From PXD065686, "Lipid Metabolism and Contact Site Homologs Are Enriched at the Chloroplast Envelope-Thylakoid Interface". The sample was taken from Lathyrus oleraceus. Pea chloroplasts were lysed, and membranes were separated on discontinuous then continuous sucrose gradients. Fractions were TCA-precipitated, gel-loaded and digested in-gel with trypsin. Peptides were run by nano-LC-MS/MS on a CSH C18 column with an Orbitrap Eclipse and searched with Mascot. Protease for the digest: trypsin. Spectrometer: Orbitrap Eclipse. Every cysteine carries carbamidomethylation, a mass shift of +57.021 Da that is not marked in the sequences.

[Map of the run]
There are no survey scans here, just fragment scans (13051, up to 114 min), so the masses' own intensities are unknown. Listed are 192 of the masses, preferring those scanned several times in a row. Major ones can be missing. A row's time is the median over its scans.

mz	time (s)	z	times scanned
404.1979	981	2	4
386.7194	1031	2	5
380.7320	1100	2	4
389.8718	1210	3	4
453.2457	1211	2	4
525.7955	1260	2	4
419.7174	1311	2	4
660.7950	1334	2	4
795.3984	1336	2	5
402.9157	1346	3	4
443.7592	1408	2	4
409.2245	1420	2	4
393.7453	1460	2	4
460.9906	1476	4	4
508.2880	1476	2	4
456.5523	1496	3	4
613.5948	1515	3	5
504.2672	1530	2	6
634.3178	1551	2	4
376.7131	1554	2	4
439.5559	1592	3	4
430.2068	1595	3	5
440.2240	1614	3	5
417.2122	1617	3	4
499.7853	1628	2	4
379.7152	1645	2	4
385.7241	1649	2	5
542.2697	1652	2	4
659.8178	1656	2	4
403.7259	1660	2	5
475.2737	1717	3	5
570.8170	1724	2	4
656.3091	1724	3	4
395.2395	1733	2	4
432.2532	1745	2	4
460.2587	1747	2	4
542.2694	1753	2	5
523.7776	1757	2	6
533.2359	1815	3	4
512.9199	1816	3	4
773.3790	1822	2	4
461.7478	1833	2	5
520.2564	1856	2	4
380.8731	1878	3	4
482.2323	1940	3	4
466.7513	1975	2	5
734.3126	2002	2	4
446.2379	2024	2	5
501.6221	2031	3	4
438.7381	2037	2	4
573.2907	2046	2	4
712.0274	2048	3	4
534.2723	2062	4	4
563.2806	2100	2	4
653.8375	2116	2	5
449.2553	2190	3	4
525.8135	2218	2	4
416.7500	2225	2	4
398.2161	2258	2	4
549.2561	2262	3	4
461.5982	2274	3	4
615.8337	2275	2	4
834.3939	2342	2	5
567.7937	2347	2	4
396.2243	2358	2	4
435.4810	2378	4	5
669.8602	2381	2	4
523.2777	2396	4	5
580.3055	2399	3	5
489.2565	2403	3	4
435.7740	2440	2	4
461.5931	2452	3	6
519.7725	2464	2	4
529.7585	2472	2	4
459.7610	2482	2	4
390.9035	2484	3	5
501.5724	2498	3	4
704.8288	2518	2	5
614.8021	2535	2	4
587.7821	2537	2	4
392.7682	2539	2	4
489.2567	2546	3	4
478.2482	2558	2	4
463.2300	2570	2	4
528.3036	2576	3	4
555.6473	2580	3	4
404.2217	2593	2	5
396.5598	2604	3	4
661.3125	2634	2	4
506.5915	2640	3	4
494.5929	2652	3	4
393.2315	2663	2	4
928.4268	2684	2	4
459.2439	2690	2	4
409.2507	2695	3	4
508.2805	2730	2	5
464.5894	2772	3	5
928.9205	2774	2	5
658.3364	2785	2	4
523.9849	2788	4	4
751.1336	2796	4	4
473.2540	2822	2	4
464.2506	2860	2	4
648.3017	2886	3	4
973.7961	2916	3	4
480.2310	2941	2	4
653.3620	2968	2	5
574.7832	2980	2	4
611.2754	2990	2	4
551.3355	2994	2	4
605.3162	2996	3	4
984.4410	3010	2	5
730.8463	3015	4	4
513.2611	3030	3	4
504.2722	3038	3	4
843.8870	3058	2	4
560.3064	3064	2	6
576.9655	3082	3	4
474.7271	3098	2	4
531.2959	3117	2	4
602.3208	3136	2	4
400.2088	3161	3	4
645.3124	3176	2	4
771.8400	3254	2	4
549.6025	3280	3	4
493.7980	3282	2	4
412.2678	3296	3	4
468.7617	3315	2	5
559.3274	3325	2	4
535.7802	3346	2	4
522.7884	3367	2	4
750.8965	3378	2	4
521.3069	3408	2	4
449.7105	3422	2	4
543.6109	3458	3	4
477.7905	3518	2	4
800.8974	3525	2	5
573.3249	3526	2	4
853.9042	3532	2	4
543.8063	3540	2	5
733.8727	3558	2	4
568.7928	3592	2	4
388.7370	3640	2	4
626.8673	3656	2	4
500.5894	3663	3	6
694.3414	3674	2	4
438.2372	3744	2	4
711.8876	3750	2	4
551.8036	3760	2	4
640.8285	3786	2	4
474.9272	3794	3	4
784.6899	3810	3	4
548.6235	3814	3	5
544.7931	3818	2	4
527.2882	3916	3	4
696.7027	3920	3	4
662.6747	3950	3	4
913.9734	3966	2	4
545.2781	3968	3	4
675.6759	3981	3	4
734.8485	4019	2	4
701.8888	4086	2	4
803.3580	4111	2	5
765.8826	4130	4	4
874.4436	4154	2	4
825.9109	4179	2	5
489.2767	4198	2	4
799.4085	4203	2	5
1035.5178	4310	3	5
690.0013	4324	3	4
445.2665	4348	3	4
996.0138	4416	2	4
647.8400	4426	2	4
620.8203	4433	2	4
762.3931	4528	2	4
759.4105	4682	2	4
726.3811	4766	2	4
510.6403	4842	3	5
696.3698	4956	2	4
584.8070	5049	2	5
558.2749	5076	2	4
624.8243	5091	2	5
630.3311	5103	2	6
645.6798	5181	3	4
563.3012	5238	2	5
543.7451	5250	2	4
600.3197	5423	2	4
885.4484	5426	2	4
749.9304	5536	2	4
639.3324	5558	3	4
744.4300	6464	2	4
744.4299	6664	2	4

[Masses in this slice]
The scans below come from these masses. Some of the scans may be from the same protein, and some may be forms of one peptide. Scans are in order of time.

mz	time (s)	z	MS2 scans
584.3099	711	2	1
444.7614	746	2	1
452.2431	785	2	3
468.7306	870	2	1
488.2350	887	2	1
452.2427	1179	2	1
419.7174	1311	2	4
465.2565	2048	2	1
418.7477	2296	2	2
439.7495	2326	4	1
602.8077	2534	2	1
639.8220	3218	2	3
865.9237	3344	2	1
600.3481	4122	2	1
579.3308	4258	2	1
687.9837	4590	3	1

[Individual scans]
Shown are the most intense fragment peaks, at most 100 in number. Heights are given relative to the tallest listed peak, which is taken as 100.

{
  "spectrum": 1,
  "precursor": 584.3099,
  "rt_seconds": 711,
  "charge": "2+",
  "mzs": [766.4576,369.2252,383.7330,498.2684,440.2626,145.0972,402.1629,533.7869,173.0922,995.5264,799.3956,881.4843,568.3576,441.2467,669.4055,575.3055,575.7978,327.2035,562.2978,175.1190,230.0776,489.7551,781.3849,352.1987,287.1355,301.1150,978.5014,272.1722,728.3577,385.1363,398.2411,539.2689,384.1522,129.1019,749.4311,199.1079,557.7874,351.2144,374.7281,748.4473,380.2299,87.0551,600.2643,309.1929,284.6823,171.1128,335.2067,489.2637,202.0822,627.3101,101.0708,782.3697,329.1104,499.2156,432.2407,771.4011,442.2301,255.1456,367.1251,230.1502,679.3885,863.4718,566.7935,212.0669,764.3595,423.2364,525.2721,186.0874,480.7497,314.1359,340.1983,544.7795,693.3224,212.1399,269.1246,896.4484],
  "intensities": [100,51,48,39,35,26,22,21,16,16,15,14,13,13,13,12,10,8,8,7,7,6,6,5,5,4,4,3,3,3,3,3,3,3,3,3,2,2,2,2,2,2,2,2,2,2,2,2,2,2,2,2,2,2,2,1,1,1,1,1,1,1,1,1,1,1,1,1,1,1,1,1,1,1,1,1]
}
Labelled peaks: 175.12 is y(1) +R, 272.17 is y(2) +P, 369.23 is y(3) +P, 440.26 is y(4) +A, 568.36 is y(5) +K, 284.68 is y(5)++, 669.41 is y(6) +T, 335.21 is y(6)++, 766.46 is y(7) +P, 383.73 is y(7)++, 881.48 is y(8) +D, 441.25 is y(8)++, 995.53 is y(9) +N, 498.27 is y(9)++, 533.79 is y(10)++ +A, 173.09 is b(2) +TA, 287.14 is b(3) +N, 402.16 is b(4) +D, 499.22 is b(5) +P, 600.26 is b(6) +T, 728.36 is b(7) +K, 799.40 is b(8) +A, 896.45 is b(9) +P, 255.15 is y(2)-NH3, 351.21 is y(3)-H2O, 352.20 is y(3)-NH3, 423.24 is y(4)-NH3, 748.45 is y(7)-H2O, 749.43 is y(7)-NH3, 374.73 is y(7)-H2O++, 863.47 is y(8)-H2O, 432.24 is y(8)-H2O++, 978.50 is y(9)-NH3, 489.26 is y(9)-H2O++, 489.76 is y(9)-NH3++, 525.27 is y(10)-NH3++, 269.12 is b(3)-H2O, 384.15 is b(4)-H2O, 385.14 is b(4)-NH3, 781.38 is b(8)-H2O, 782.37 is b(8)-NH3, 145.10 is a(2), 771.40 is a(8), 575.31 is precursor-H2O++, 575.80 is precursor-NH3++, 171.11 is internal PT-CO, 186.09 is internal AN, 199.11 is internal PT, 202.08 is internal ND-CO, 212.14 is internal TK-H2O, 230.08 is internal ND, 230.15 is internal TK, 301.12 is internal AND, 309.19 is internal PTK-H2O, 314.14 is internal DPT, 327.20 is internal PTK, 398.24 is internal PTKA, 442.23 is internal DPTK, 87.06 is immonium N
Candidate peptides:
* TANDPTKAPPR (prob. 99%)

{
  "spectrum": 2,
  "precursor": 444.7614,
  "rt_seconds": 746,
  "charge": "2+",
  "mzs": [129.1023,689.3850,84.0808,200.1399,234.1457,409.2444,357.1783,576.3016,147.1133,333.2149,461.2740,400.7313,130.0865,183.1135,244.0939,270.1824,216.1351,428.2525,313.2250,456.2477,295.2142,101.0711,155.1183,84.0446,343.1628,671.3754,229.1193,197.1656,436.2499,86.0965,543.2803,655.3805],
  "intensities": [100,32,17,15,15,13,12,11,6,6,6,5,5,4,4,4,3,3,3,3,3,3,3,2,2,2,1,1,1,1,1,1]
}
Labelled peaks: 147.11 is y(1) +K, 234.15 is y(2) +S, 333.21 is y(3) +V, 461.27 is y(4) +Q, 576.30 is y(5) +D, 689.39 is y(6) +L, 409.24 is y(7)++ +K, 200.14 is b(2) +AK, 313.23 is b(3) +L, 428.25 is b(4) +D, 655.38 is b(6) +QV, 129.10 is y(1)-H2O, 130.09 is y(1)-NH3, 216.14 is y(2)-H2O, 671.38 is y(6)-H2O, 400.73 is y(7)-NH3++, 183.11 is b(2)-NH3, 295.21 is b(3)-H2O, 436.25 is precursor-NH3++, 229.12 is internal LD, 244.09 is internal DQ, 343.16 is internal DQV, 357.18 is internal LDQ, 456.25 is internal LDQV, 84.04 is immonium Q-NH3, 84.08 is immonium K-NH3, 86.10 is immonium L/I, 101.07 is immonium Q
Candidate peptides:
* AKLDQVSK (prob. 99%)

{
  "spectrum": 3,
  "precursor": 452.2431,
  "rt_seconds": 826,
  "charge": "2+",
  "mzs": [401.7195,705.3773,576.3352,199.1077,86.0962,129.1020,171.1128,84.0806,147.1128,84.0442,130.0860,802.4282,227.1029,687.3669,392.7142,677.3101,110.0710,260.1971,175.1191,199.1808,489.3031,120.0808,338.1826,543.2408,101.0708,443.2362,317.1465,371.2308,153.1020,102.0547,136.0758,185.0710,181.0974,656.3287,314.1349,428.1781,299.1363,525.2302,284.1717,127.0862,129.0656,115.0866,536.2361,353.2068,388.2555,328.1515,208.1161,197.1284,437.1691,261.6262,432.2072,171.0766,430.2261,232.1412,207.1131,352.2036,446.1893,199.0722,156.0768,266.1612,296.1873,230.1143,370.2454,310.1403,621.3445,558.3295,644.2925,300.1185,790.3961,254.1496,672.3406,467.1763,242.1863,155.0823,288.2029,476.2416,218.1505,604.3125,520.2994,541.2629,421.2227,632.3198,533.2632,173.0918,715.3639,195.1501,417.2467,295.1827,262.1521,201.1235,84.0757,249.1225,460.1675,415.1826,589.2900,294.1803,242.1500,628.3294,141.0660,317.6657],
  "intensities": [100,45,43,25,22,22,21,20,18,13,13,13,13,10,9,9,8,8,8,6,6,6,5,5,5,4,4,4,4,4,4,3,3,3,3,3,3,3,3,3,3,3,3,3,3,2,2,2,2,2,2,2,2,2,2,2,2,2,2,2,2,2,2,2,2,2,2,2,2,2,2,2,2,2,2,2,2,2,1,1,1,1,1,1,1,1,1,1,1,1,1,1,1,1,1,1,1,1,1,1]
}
Labelled peaks: 147.11 is y(1) +K, 260.20 is y(2) +L, 388.26 is y(3) +Q, 489.30 is y(4) +T, 576.34 is y(5) +S, 705.38 is y(6) +E, 802.43 is y(7) +P, 401.72 is y(7)++, 199.11 is b(2) +TP, 328.15 is b(3) +E, 415.18 is b(4) +S, 644.29 is b(6) +TQ, 129.10 is y(1)-H2O, 130.09 is y(1)-NH3, 242.19 is y(2)-H2O, 370.25 is y(3)-H2O, 371.23 is y(3)-NH3, 558.33 is y(5)-H2O, 687.37 is y(6)-H2O, 392.71 is y(7)-H2O++, 181.10 is b(2)-H2O, 310.14 is b(3)-H2O, 171.11 is a(2), 443.24 is precursor-H2O++, 227.10 is internal PE, 230.11 is internal TQ, 242.15 is internal QL, 299.14 is internal STQ-H2O, 314.13 is internal PES, 317.15 is internal STQ, 430.23 is internal STQL, 446.19 is internal ESTQ, 543.24 is internal PESTQ, 656.33 is internal PESTQL, 84.04 is immonium E-H2O, 84.08 is immonium K-NH3, 86.10 is immonium L/I, 101.07 is immonium Q, 102.05 is immonium E
Candidate peptides:
* TPESTQLK (prob. 99%)

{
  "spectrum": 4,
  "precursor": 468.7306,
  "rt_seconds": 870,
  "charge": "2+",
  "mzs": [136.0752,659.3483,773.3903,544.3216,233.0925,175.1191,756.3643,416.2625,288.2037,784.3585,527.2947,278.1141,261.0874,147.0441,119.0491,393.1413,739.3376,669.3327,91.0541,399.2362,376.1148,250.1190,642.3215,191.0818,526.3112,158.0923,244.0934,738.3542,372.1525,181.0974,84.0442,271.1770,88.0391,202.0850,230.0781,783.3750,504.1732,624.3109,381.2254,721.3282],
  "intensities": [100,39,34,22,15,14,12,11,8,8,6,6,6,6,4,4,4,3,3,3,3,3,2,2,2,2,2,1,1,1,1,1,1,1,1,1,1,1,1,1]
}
Labelled peaks: 175.12 is y(1) +R, 288.20 is y(2) +L, 416.26 is y(3) +Q, 544.32 is y(4) +Q, 659.35 is y(5) +D, 773.39 is y(6) +N, 278.11 is b(2) +YN, 393.14 is b(3) +D, 158.09 is y(1)-NH3, 271.18 is y(2)-NH3, 399.24 is y(3)-NH3, 526.31 is y(4)-H2O, 527.29 is y(4)-NH3, 642.32 is y(5)-NH3, 756.36 is y(6)-NH3, 261.09 is b(2)-NH3, 376.11 is b(3)-NH3, 504.17 is b(4)-NH3, 250.12 is a(2), 230.08 is internal ND, 244.09 is internal DQ, 372.15 is internal DQQ, 84.04 is immonium Q-NH3, 88.04 is immonium D, 136.08 is immonium Y
Candidate peptides:
* YNDQQLR (prob. 99%)

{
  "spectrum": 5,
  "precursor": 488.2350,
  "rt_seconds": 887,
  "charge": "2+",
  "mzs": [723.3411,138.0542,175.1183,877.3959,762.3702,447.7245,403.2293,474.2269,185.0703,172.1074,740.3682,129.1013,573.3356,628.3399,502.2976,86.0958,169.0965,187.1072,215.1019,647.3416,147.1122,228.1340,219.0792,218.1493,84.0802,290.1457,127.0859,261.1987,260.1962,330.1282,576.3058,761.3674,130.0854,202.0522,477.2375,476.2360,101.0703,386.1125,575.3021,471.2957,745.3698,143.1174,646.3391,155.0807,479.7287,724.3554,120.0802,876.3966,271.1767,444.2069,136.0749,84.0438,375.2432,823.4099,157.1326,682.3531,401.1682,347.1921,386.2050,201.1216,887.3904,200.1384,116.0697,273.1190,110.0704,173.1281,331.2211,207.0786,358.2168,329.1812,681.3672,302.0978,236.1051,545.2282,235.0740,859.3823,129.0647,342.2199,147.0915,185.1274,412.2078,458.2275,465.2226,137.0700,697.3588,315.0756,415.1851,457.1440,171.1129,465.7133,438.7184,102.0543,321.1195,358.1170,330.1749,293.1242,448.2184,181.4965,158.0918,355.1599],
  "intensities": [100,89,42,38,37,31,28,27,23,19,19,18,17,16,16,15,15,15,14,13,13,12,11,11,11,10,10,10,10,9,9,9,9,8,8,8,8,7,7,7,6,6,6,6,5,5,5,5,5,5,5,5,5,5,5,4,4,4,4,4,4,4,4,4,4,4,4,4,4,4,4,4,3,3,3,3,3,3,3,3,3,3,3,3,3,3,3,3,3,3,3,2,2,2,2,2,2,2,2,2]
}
Labelled peaks: 147.11 is y(1) +K, 218.15 is y(2) +A, 347.19 is y(3) +E, 476.24 is y(4) +E, 575.30 is y(5) +V, 646.34 is y(6) +A, 761.37 is y(7) +D, 876.40 is y(8) +D, 215.10 is b(2) +VD, 330.13 is b(3) +D, 401.17 is b(4) +A, 129.10 is y(1)-H2O, 130.09 is y(1)-NH3, 200.14 is y(2)-H2O, 201.12 is y(2)-NH3, 329.18 is y(3)-H2O, 458.23 is y(4)-H2O, 187.11 is a(2), 84.04 is immonium E-H2O, 84.08 is immonium K-NH3, 102.05 is immonium E
Candidate peptides:
* VDDAVEEAK (prob. 90%)

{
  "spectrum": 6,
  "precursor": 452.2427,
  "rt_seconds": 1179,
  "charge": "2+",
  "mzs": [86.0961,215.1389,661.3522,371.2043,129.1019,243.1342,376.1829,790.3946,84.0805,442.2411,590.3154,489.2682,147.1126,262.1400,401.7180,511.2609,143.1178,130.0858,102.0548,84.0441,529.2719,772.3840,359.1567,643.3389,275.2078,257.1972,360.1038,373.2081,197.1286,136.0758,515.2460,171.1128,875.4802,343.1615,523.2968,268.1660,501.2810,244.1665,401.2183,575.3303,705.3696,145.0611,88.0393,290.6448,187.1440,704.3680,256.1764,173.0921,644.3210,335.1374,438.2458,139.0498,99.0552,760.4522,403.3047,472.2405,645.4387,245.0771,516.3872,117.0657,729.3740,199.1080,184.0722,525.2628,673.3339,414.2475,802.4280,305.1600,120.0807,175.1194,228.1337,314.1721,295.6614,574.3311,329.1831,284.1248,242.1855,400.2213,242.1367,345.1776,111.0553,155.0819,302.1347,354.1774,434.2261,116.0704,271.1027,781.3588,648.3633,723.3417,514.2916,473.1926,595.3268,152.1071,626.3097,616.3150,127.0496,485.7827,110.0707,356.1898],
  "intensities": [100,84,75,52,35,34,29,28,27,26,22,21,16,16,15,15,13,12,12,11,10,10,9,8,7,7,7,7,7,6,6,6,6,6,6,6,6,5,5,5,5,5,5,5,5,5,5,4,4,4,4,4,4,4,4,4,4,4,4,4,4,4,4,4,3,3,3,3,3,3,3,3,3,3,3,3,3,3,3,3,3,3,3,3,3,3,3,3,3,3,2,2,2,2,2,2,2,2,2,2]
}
Labelled peaks: 147.11 is y(1) +K, 262.14 is y(2) +D, 376.18 is y(3) +N, 489.27 is y(4) +L, 590.32 is y(5) +T, 295.66 is y(5)++, 661.35 is y(6) +A, 790.39 is y(7) +E, 243.13 is b(2) +LE, 314.17 is b(3) +A, 129.10 is y(1)-H2O, 130.09 is y(1)-NH3, 359.16 is y(3)-NH3, 472.24 is y(4)-NH3, 643.34 is y(6)-H2O, 644.32 is y(6)-NH3, 772.38 is y(7)-H2O, 215.14 is a(2), 155.08 is internal AT-H2O, 173.09 is internal AT, 228.13 is internal LN, 284.12 is internal EAT-H2O, 302.13 is internal EAT, 329.18 is internal TLN, 343.16 is internal LND, 400.22 is internal ATLN, 84.04 is immonium E-H2O, 84.08 is immonium K-NH3, 86.10 is immonium L/I, 88.04 is immonium D, 102.05 is immonium E
Candidate peptides:
* LEATLNDK (prob. 99%)

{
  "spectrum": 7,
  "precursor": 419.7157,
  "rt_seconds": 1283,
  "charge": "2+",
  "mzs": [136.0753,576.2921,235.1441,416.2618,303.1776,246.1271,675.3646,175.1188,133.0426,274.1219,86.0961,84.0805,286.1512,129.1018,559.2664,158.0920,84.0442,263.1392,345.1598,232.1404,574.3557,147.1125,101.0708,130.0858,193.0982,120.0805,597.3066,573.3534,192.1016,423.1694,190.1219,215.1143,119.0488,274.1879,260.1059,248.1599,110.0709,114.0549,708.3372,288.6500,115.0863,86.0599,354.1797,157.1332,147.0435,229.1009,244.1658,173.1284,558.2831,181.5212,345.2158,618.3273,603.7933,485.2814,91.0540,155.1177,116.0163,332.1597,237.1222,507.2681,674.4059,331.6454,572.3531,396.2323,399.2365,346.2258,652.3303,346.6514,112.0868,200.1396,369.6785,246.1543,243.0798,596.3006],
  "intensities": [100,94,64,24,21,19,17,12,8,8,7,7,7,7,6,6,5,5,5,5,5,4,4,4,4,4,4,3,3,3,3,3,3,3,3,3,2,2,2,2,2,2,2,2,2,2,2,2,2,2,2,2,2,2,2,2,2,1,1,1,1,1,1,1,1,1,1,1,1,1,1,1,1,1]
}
Labelled peaks: 175.12 is y(1) +R, 232.14 is y(2) +G, 303.18 is y(3) +A, 416.26 is y(4) +I, 576.29 is y(5) +C, 288.65 is y(5)++, 675.36 is y(6) +V, 263.14 is b(2) +YV, 423.17 is b(3) +C, 158.09 is y(1)-NH3, 215.11 is y(2)-NH3, 286.15 is y(3)-NH3, 399.24 is y(4)-NH3, 559.27 is y(5)-NH3, 235.14 is a(2), 246.13 is internal CI-CO, 260.11 is internal VC, 274.12 is internal CI, 345.16 is internal CIA, 86.10 is immonium L/I, 112.09 is immonium R-NH3, 133.04 is immonium C(cam), 136.08 is immonium Y
Candidate peptides:
* YVCIAGR (prob. 99%)

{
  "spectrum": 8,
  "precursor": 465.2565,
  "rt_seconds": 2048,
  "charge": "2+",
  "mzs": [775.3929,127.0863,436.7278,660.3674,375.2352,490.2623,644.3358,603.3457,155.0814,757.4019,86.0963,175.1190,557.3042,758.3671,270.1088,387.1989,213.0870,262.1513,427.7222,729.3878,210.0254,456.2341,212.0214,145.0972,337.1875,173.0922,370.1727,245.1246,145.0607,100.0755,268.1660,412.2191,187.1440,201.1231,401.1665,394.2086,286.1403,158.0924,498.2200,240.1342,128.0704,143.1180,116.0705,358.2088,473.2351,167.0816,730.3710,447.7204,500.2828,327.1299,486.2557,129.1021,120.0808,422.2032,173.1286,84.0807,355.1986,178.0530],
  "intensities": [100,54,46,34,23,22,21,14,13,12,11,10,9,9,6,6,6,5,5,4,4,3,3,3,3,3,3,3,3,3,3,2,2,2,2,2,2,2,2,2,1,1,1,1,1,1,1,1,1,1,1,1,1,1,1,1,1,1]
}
Labelled peaks: 175.12 is y(1) +R, 387.20 is y(3) +PD, 500.28 is y(4) +L, 557.30 is y(5) +G, 644.34 is y(6) +S, 173.09 is b(2) +AT, 158.09 is y(1)-NH3, 370.17 is y(3)-NH3, 155.08 is b(2)-H2O, 268.17 is b(3)-H2O, 355.20 is b(4)-H2O, 412.22 is b(5)-H2O, 145.10 is a(2), 86.10 is immonium L/I
Candidate peptides:
* ATLSGLPDR (prob. 99%)

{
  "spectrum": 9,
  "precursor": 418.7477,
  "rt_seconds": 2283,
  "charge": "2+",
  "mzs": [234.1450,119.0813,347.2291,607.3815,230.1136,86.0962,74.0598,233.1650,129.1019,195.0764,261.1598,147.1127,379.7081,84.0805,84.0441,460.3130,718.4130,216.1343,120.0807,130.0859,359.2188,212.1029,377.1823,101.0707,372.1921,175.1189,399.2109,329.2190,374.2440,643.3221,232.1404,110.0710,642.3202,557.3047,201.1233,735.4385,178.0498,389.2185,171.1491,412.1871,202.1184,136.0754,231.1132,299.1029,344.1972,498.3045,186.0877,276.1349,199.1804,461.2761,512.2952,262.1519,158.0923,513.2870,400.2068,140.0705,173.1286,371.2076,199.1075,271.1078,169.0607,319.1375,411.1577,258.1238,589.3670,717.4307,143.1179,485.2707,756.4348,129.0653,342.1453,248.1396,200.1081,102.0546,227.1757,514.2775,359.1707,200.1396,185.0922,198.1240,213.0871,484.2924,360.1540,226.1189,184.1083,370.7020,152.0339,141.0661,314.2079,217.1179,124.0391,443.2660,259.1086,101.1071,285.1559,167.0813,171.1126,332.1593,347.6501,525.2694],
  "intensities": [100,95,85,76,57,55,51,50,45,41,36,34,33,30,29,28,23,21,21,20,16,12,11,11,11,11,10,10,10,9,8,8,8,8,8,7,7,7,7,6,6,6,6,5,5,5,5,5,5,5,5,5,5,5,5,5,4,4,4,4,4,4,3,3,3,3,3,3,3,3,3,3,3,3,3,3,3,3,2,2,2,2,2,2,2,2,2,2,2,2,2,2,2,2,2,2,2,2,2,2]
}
Labelled peaks: 147.11 is y(1) +K, 234.15 is y(2) +S, 347.23 is y(3) +L, 460.31 is y(4) +I, 607.38 is y(5) +F, 735.44 is y(6) +Q, 230.11 is b(2) +TQ, 377.18 is b(3) +F, 129.10 is y(1)-H2O, 130.09 is y(1)-NH3, 216.13 is y(2)-H2O, 217.12 is y(2)-NH3, 329.22 is y(3)-H2O, 589.37 is y(5)-H2O, 717.43 is y(6)-H2O, 718.41 is y(6)-NH3, 359.22 is y(6)-H2O++, 212.10 is b(2)-H2O, 213.09 is b(2)-NH3, 359.17 is b(3)-H2O, 360.15 is b(3)-NH3, 74.06 is a(1), 202.12 is a(2), 173.13 is internal LS-CO, 199.18 is internal IL-CO, 201.12 is internal LS, 227.18 is internal IL, 233.17 is internal FI-CO, 248.14 is internal QF-CO, 261.16 is internal FI, 276.13 is internal QF, 314.21 is internal ILS, 374.24 is internal FIL, 389.22 is internal QFI, 461.28 is internal FILS, 84.04 is immonium Q-NH3, 84.08 is immonium K-NH3, 86.10 is immonium L/I, 101.07 is immonium Q, 101.11 is immonium K, 120.08 is immonium F
Candidate peptides:
* TQFILSK (prob. 99%)

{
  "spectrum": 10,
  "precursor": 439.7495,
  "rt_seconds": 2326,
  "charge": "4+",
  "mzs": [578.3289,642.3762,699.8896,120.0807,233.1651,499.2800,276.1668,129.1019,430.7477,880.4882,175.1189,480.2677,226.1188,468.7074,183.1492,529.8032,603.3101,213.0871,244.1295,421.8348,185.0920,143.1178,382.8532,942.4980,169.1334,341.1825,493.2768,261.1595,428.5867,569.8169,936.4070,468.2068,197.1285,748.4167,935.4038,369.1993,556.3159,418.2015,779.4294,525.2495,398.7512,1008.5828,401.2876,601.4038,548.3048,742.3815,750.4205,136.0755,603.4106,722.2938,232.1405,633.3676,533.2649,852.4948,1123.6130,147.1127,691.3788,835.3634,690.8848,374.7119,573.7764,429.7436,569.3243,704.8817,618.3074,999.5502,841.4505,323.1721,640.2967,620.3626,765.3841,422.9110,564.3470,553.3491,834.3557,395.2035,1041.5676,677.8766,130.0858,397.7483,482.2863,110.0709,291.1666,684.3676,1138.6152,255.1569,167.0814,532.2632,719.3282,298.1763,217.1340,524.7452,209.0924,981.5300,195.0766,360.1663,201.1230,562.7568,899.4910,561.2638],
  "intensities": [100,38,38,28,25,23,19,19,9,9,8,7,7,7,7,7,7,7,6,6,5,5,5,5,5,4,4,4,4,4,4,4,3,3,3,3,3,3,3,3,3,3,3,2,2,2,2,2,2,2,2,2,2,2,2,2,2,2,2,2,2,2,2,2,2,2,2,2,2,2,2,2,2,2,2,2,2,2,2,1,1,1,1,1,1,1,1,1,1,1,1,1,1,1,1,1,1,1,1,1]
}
Labelled peaks: 175.12 is y(1) +R, 276.17 is y(2) +T, 603.31 is y(5) +PTE, 429.74 is y(7)++ +VR, 480.27 is y(8)++ +T, 529.80 is y(9)++ +V, 578.33 is y(10)++ +P, 642.38 is y(11)++ +K, 428.59 is y(11)+++, 699.89 is y(12)++ +D, 748.42 is y(13)++ +P, 374.71 is y(13)++++, 548.30 is y(14)+++ +F, 261.16 is b(2) +IF, 742.38 is y(6)-NH3, 841.45 is y(7)-NH3, 942.50 is y(8)-NH3, 1041.57 is y(9)-NH3, 1138.62 is y(10)-NH3, 569.32 is y(10)-H2O++, 569.82 is y(10)-NH3++, 633.37 is y(11)-H2O++, 690.88 is y(12)-H2O++, 691.38 is y(12)-NH3++, 341.18 is b(6)-NH3++, 880.49 is b(8)-H2O, 233.17 is a(2), 169.13 is internal PV-CO, 185.09 is internal PD-CO, 197.13 is internal PV, 201.12 is internal VT, 213.09 is internal PD, 244.13 is internal DK, 298.18 is internal PVT, 553.35 is internal PVTVR, 120.08 is immonium F
Candidate peptides:
* IFPDKPVTVRPTETR (prob. 99%)

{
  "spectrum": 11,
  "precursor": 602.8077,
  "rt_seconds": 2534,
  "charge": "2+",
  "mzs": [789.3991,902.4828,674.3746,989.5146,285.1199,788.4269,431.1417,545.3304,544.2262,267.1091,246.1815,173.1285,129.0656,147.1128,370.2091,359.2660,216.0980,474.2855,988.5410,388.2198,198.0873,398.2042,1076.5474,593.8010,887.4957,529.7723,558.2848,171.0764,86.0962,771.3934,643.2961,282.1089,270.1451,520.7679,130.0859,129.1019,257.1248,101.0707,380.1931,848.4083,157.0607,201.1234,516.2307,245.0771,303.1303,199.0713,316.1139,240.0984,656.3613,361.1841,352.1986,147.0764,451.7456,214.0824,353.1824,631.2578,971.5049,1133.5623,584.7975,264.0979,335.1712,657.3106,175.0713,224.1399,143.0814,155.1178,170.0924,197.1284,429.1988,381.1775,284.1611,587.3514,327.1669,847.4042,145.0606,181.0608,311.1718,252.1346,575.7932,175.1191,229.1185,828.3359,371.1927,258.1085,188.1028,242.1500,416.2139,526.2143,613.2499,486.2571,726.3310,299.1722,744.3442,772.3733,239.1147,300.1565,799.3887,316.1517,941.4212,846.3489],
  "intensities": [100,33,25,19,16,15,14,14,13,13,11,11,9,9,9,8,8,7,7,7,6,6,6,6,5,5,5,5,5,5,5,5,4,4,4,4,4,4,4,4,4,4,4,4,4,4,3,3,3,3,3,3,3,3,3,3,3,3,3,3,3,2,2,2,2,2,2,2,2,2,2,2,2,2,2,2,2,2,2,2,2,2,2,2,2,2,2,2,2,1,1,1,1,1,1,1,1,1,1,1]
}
Labelled peaks: 147.11 is y(1) +K, 246.18 is y(2) +V, 359.27 is y(3) +I, 545.33 is y(5) +AD, 674.37 is y(6) +E, 789.40 is y(7) +D, 902.48 is y(8) +I, 451.75 is y(8)++, 989.51 is y(9) +S, 1076.55 is y(10) +S, 1133.56 is y(11) +G, 129.07 is b(2) +AG, 216.10 is b(3) +S, 303.13 is b(4) +S, 416.21 is b(5) +I, 846.35 is b(9), 129.10 is y(1)-H2O, 130.09 is y(1)-NH3, 656.36 is y(6)-H2O, 771.39 is y(7)-H2O, 772.37 is y(7)-NH3, 971.50 is y(9)-H2O, 486.26 is y(9)-H2O++, 529.77 is y(10)-H2O++, 558.28 is y(11)-H2O++, 198.09 is b(3)-H2O, 285.12 is b(4)-H2O, 398.20 is b(5)-H2O, 828.34 is b(9)-H2O, 941.42 is b(10)-H2O, 101.07 is a(2), 188.10 is a(3), 388.22 is a(5), 593.80 is precursor-H2O++, 145.06 is internal GS, 147.08 is internal SS-CO, 157.06 is internal SS-H2O, 173.13 is internal SI-CO, 175.07 is internal SS, 201.12 is internal SI, 229.12 is internal ID, 245.08 is internal DE, 300.16 is internal ADI, 316.11 is internal DEA, 316.15 is internal SID, 429.20 is internal IDEA, 431.14 is internal DEAD, 86.10 is immonium L/I
Candidate peptides:
* AGSSIDEADIVK (prob. 99%)

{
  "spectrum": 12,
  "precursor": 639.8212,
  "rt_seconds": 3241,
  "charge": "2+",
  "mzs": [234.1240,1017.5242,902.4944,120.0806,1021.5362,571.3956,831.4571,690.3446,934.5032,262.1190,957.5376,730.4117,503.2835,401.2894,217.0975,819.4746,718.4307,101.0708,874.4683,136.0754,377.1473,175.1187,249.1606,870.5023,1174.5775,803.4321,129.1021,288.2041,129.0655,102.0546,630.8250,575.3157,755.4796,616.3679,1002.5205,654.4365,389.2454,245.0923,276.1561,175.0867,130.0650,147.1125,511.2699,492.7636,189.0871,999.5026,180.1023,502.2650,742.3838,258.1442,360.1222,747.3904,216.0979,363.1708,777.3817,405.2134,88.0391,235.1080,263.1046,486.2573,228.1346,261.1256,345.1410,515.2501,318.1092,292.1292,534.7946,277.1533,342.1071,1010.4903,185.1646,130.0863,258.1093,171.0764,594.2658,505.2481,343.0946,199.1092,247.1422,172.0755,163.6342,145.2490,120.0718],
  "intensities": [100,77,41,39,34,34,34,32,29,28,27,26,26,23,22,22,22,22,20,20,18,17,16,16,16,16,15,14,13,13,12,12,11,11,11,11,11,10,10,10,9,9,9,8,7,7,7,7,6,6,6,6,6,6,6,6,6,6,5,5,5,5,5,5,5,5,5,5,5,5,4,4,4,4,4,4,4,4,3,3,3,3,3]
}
Labelled peaks: 147.11 is y(1) +K, 276.16 is y(2) +E, 503.28 is y(4) +NI, 616.37 is y(5) +I, 730.41 is y(6) +N, 831.46 is y(7) +T, 902.49 is y(8) +A, 1017.52 is y(9) +D, 262.12 is b(2) +NF, 377.15 is b(3) +D, 129.10 is y(1)-H2O, 130.09 is y(1)-NH3, 258.14 is y(2)-H2O, 486.26 is y(4)-NH3, 245.09 is b(2)-NH3, 360.12 is b(3)-NH3, 234.12 is a(2), 216.10 is internal TN, 228.13 is internal NI, 235.11 is internal FD-CO, 263.10 is internal FD, 88.04 is immonium D, 102.05 is immonium E, 120.08 is immonium F
Candidate peptides:
* NFDATNINIEK (prob. 99%)
Likely co-fragmented peptide: GAESDTM[Oxidation]GLLLR, 2+, precursor 639.82. Ions: 129.07 is b(2), 175.12 is y(1), 258.11 is b(3), 288.20 is y(2), 345.14 is b(4), 401.29 is y(3), 571.40 is y(5), 718.43 is y(6), 819.47 is y(7), 934.50 is y(8), 1021.54 is y(9)

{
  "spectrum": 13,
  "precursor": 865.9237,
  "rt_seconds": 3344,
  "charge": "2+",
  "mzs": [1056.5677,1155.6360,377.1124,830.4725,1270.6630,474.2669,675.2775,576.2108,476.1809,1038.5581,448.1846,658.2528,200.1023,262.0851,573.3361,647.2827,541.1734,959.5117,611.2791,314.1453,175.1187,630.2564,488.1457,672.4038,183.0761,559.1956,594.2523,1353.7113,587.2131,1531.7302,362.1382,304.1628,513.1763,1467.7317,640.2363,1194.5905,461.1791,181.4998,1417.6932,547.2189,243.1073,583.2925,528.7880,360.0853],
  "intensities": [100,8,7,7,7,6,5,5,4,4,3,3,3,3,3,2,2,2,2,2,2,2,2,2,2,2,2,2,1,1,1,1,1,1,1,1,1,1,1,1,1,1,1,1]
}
Labelled peaks: 175.12 is y(1) +R, 304.16 is y(2) +E, 474.27 is y(4) +GL, 573.34 is y(5) +V, 672.40 is y(6) +V, 830.47 is y(8) +GT, 959.51 is y(9) +E, 1056.57 is y(10) +P, 528.79 is y(10)++, 1155.64 is y(11) +V, 1270.66 is y(12) +D, 1417.69 is y(13) +M[Oxidation], 1531.73 is y(14) +N, 200.10 is b(2) +AQ, 314.15 is b(3) +N, 461.18 is b(4) +M[Oxidation], 576.21 is b(5) +D, 675.28 is b(6) +V, 1038.56 is y(10)-H2O, 183.08 is b(2)-NH3, 611.28 is b(6)-CH4SO, 658.25 is b(6)-NH3, 647.28 is a(6), 243.11 is internal QN, 262.09 is internal NM[Oxidation], 362.14 is internal M[Oxidation]DV, 377.11 is internal NM[Oxidation]D, 476.18 is internal NM[Oxidation]DV
Candidate peptides:
* AQNM[Oxidation]DVPEGTVVGLER (prob. 99%)

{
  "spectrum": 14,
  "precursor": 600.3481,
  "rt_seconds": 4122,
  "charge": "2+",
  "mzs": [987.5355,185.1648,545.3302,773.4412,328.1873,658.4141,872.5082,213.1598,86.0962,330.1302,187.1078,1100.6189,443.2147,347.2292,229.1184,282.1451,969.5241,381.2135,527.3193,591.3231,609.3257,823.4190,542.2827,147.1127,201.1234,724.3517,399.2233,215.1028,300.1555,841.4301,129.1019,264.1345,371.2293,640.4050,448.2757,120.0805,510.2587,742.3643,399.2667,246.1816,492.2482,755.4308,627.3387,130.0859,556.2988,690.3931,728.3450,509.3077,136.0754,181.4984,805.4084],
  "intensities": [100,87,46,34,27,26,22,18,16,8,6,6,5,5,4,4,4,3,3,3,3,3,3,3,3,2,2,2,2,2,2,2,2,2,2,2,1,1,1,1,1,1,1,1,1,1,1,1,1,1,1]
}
Labelled peaks: 147.11 is y(1) +K, 246.18 is y(2) +V, 347.23 is y(3) +T, 448.28 is y(4) +T, 545.33 is y(5) +P, 658.41 is y(6) +L, 773.44 is y(7) +D, 872.51 is y(8) +V, 987.54 is y(9) +D, 1100.62 is y(10) +I, 213.16 is b(2) +VI, 328.19 is b(3) +D, 542.28 is b(5) +VD, 129.10 is y(1)-H2O, 130.09 is y(1)-NH3, 527.32 is y(5)-H2O, 640.41 is y(6)-H2O, 755.43 is y(7)-H2O, 969.52 is y(9)-H2O, 185.16 is a(2), 187.11 is internal DV-CO, 201.12 is internal TV, 215.10 is internal DV, 229.12 is internal ID, 282.15 is internal PTT-H2O, 300.16 is internal PTT, 330.13 is internal DVD, 399.22 is internal PTTV, 443.21 is internal IDVD, 86.10 is immonium L/I
Candidate peptides:
* VIDVDLPTTVK (prob. 99%)

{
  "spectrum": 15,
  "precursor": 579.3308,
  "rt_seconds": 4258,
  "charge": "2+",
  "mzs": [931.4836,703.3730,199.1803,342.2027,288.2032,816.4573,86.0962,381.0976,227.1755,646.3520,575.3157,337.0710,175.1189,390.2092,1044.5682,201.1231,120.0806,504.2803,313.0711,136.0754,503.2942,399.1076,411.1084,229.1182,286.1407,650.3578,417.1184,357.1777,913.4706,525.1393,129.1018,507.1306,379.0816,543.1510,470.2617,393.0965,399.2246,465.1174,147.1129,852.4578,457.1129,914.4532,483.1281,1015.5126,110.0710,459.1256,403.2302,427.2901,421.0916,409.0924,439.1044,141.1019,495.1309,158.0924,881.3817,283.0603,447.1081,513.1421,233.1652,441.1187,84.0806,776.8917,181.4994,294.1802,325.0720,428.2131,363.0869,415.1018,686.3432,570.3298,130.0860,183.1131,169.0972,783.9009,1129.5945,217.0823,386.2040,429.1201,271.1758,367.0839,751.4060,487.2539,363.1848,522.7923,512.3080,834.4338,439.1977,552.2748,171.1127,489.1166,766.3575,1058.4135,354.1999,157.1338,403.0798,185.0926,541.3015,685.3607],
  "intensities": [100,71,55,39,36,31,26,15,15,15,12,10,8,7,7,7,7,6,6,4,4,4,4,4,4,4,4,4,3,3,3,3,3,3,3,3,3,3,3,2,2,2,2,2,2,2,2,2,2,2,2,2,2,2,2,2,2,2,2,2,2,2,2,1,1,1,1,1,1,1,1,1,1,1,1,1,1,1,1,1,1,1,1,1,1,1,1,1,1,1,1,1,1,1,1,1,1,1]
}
Labelled peaks: 175.12 is y(1) +R, 288.20 is y(2) +L, 403.23 is y(3) +D, 504.28 is y(4) +T, 575.32 is y(5) +A, 646.35 is y(6) +A, 703.37 is y(7) +G, 816.46 is y(8) +L, 931.48 is y(9) +D, 1044.57 is y(10) +I, 522.79 is y(10)++, 227.18 is b(2) +II, 342.20 is b(3) +D, 512.31 is b(5) +LG, 158.09 is y(1)-NH3, 271.18 is y(2)-NH3, 386.20 is y(3)-NH3, 487.25 is y(4)-NH3, 685.36 is y(7)-H2O, 686.34 is y(7)-NH3, 913.47 is y(9)-H2O, 914.45 is y(9)-NH3, 199.18 is a(2), 570.33 is precursor-H2O++, 171.11 is internal LG, 201.12 is internal ID-CO, 217.08 is internal TD, 229.12 is internal ID, 286.14 is internal DLG, 357.18 is internal DLGA, 399.22 is internal IDLG, 86.10 is immonium L/I
Candidate peptides:
* IIDLGAATDLR (prob. 99%)

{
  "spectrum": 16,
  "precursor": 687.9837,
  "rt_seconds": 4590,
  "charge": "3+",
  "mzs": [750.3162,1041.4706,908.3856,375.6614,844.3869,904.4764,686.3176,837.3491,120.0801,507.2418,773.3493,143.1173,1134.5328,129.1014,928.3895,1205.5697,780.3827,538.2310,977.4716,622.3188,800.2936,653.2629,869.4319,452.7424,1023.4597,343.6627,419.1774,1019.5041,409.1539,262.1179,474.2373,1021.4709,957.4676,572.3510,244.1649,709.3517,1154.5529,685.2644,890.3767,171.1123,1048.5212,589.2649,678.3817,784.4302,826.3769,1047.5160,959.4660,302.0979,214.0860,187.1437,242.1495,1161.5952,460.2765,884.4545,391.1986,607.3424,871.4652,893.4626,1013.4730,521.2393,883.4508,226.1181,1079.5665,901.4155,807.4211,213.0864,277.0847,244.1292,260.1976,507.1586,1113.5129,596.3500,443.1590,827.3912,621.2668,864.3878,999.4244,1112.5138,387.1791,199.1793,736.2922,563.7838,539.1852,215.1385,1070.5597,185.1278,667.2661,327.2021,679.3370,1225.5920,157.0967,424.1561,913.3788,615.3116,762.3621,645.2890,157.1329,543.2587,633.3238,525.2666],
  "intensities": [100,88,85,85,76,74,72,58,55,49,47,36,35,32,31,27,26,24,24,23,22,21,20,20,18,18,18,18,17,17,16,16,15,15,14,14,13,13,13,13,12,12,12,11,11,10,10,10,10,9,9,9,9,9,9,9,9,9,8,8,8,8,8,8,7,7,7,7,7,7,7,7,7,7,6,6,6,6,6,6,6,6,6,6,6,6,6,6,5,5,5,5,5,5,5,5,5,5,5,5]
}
Labelled peaks: 244.16 is y(2) +PK, 538.23 is y(4) +MM[Dioxidation], 653.26 is y(5) +D, 750.32 is y(6) +P, 375.66 is y(6)++, 837.35 is y(7) +S, 419.18 is y(7)++, 908.39 is y(8) +A, 1021.47 is y(9) +I, 827.39 is y(14)++, 262.12 is b(3) +GGF, 409.15 is b(4) +M[Oxidation], 685.26 is b(6) +EF, 800.29 is b(7) +D, 928.39 is b(8) +K, 1041.47 is b(9) +L, 521.24 is b(9)++, 1154.55 is b(10) +I, 1225.59 is b(11) +A, 129.10 is y(1)-H2O, 890.38 is y(8)-H2O, 621.27 is b(6)-CH4SO, 736.29 is b(7)-CH4SO, 864.39 is b(8)-CH4SO, 977.47 is b(9)-CH4SO, 1023.46 is b(9)-H2O, 1161.60 is b(11)-CH4SO, 1013.47 is a(9), 157.13 is internal IA-CO, 185.13 is internal IA, 213.09 is internal PD, 244.13 is internal DK, 277.08 is internal M[Oxidation]E, 391.20 is internal FDK, 424.16 is internal FM[Oxidation]E, 507.16 is internal PDMM[Dioxidation], 120.08 is immonium F
Candidate peptides:
* GGFM[Oxidation]EFDKLIASPDMM[Dioxidation]PK (prob. 55%)
* GGFM[Oxidation]EFDKLIASPDM[Dioxidation]MPK (prob. 30%)
Localization is not certain.

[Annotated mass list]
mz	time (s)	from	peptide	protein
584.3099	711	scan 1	TANDPTKAPPR	Tic21 (Q09S70)
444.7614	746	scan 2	AKLDQVSK	Tic21 (Q09S70)
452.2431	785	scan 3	TPESTQLK	DUF7895 domain-containing protein (A0A9D4VS05)
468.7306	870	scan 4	YNDQQLR	Ribosomal protein (A0A9D4VTE2)
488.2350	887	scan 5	VDDAVEEAK	GPI inositol-deacylase (A0A9D4WHG6)
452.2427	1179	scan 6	LEATLNDK	GPI inositol-deacylase (A0A9D4WHG6)
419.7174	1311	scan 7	YVCIAGR	GPI inositol-deacylase (A0A9D4WHG6)
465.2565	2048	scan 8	ATLSGLPDR	GR
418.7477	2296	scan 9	TQFILSK	rpl16
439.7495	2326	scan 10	IFPDKPVTVRPTETR	rpl16
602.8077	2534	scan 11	AGSSIDEADIVK	Translation elongation factor P/YeiP central domain-containing protein (A0A9D4Y1D4)
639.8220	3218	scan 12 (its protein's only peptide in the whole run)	NFDATNINIEK	UspA domain-containing protein (A0A9D4WA76) (rests on one peptide)
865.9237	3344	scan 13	AQNM[Oxidation]DVPEGTVVGLER	Protein kinase domain-containing protein (A0A9D4W3U7)
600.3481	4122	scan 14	VIDVDLPTTVK	Translation elongation factor P/YeiP central domain-containing protein (A0A9D4Y1D4)
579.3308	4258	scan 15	IIDLGAATDLR	non-specific serine/threonine protein kinase (A0A9D5B780)
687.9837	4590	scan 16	GGFM[Oxidation]EFDKLIASPDMM[Dioxidation]PK (site uncertain)	Ribosomal protein (A0A9D4VTE2)

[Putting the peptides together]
- Scans 1 and 2: 2 peptides of Tic21 (Q09S70). These scans cover residues 88-95 and 172-182 of its 283 residues.
- Scans 4 and 16: 2 peptides of Ribosomal protein (KIW84_074861, A0A9D4VTE2). These scans cover residues 187-193 and 239-256 of its 370 residues.
- Scans 5, 6 and 7: 3 peptides of GPI inositol-deacylase (KIW84_050019, A0A9D4WHG6). These scans cover residues 52-59, 104-112 and 191-197 of its 315 residues.
- Scans 9 and 10: 2 peptides of Large ribosomal subunit protein uL16c (rpl16, A0A0F6NG84). These scans cover residues 69-83 and 130-136 of its 136 residues.
- Scans 11 and 14: 2 peptides of Translation elongation factor P/YeiP central domain-containing protein (KIW84_033927, A0A9D4Y1D4). These scans cover residues 105-116 and 169-179 of its 214 residues.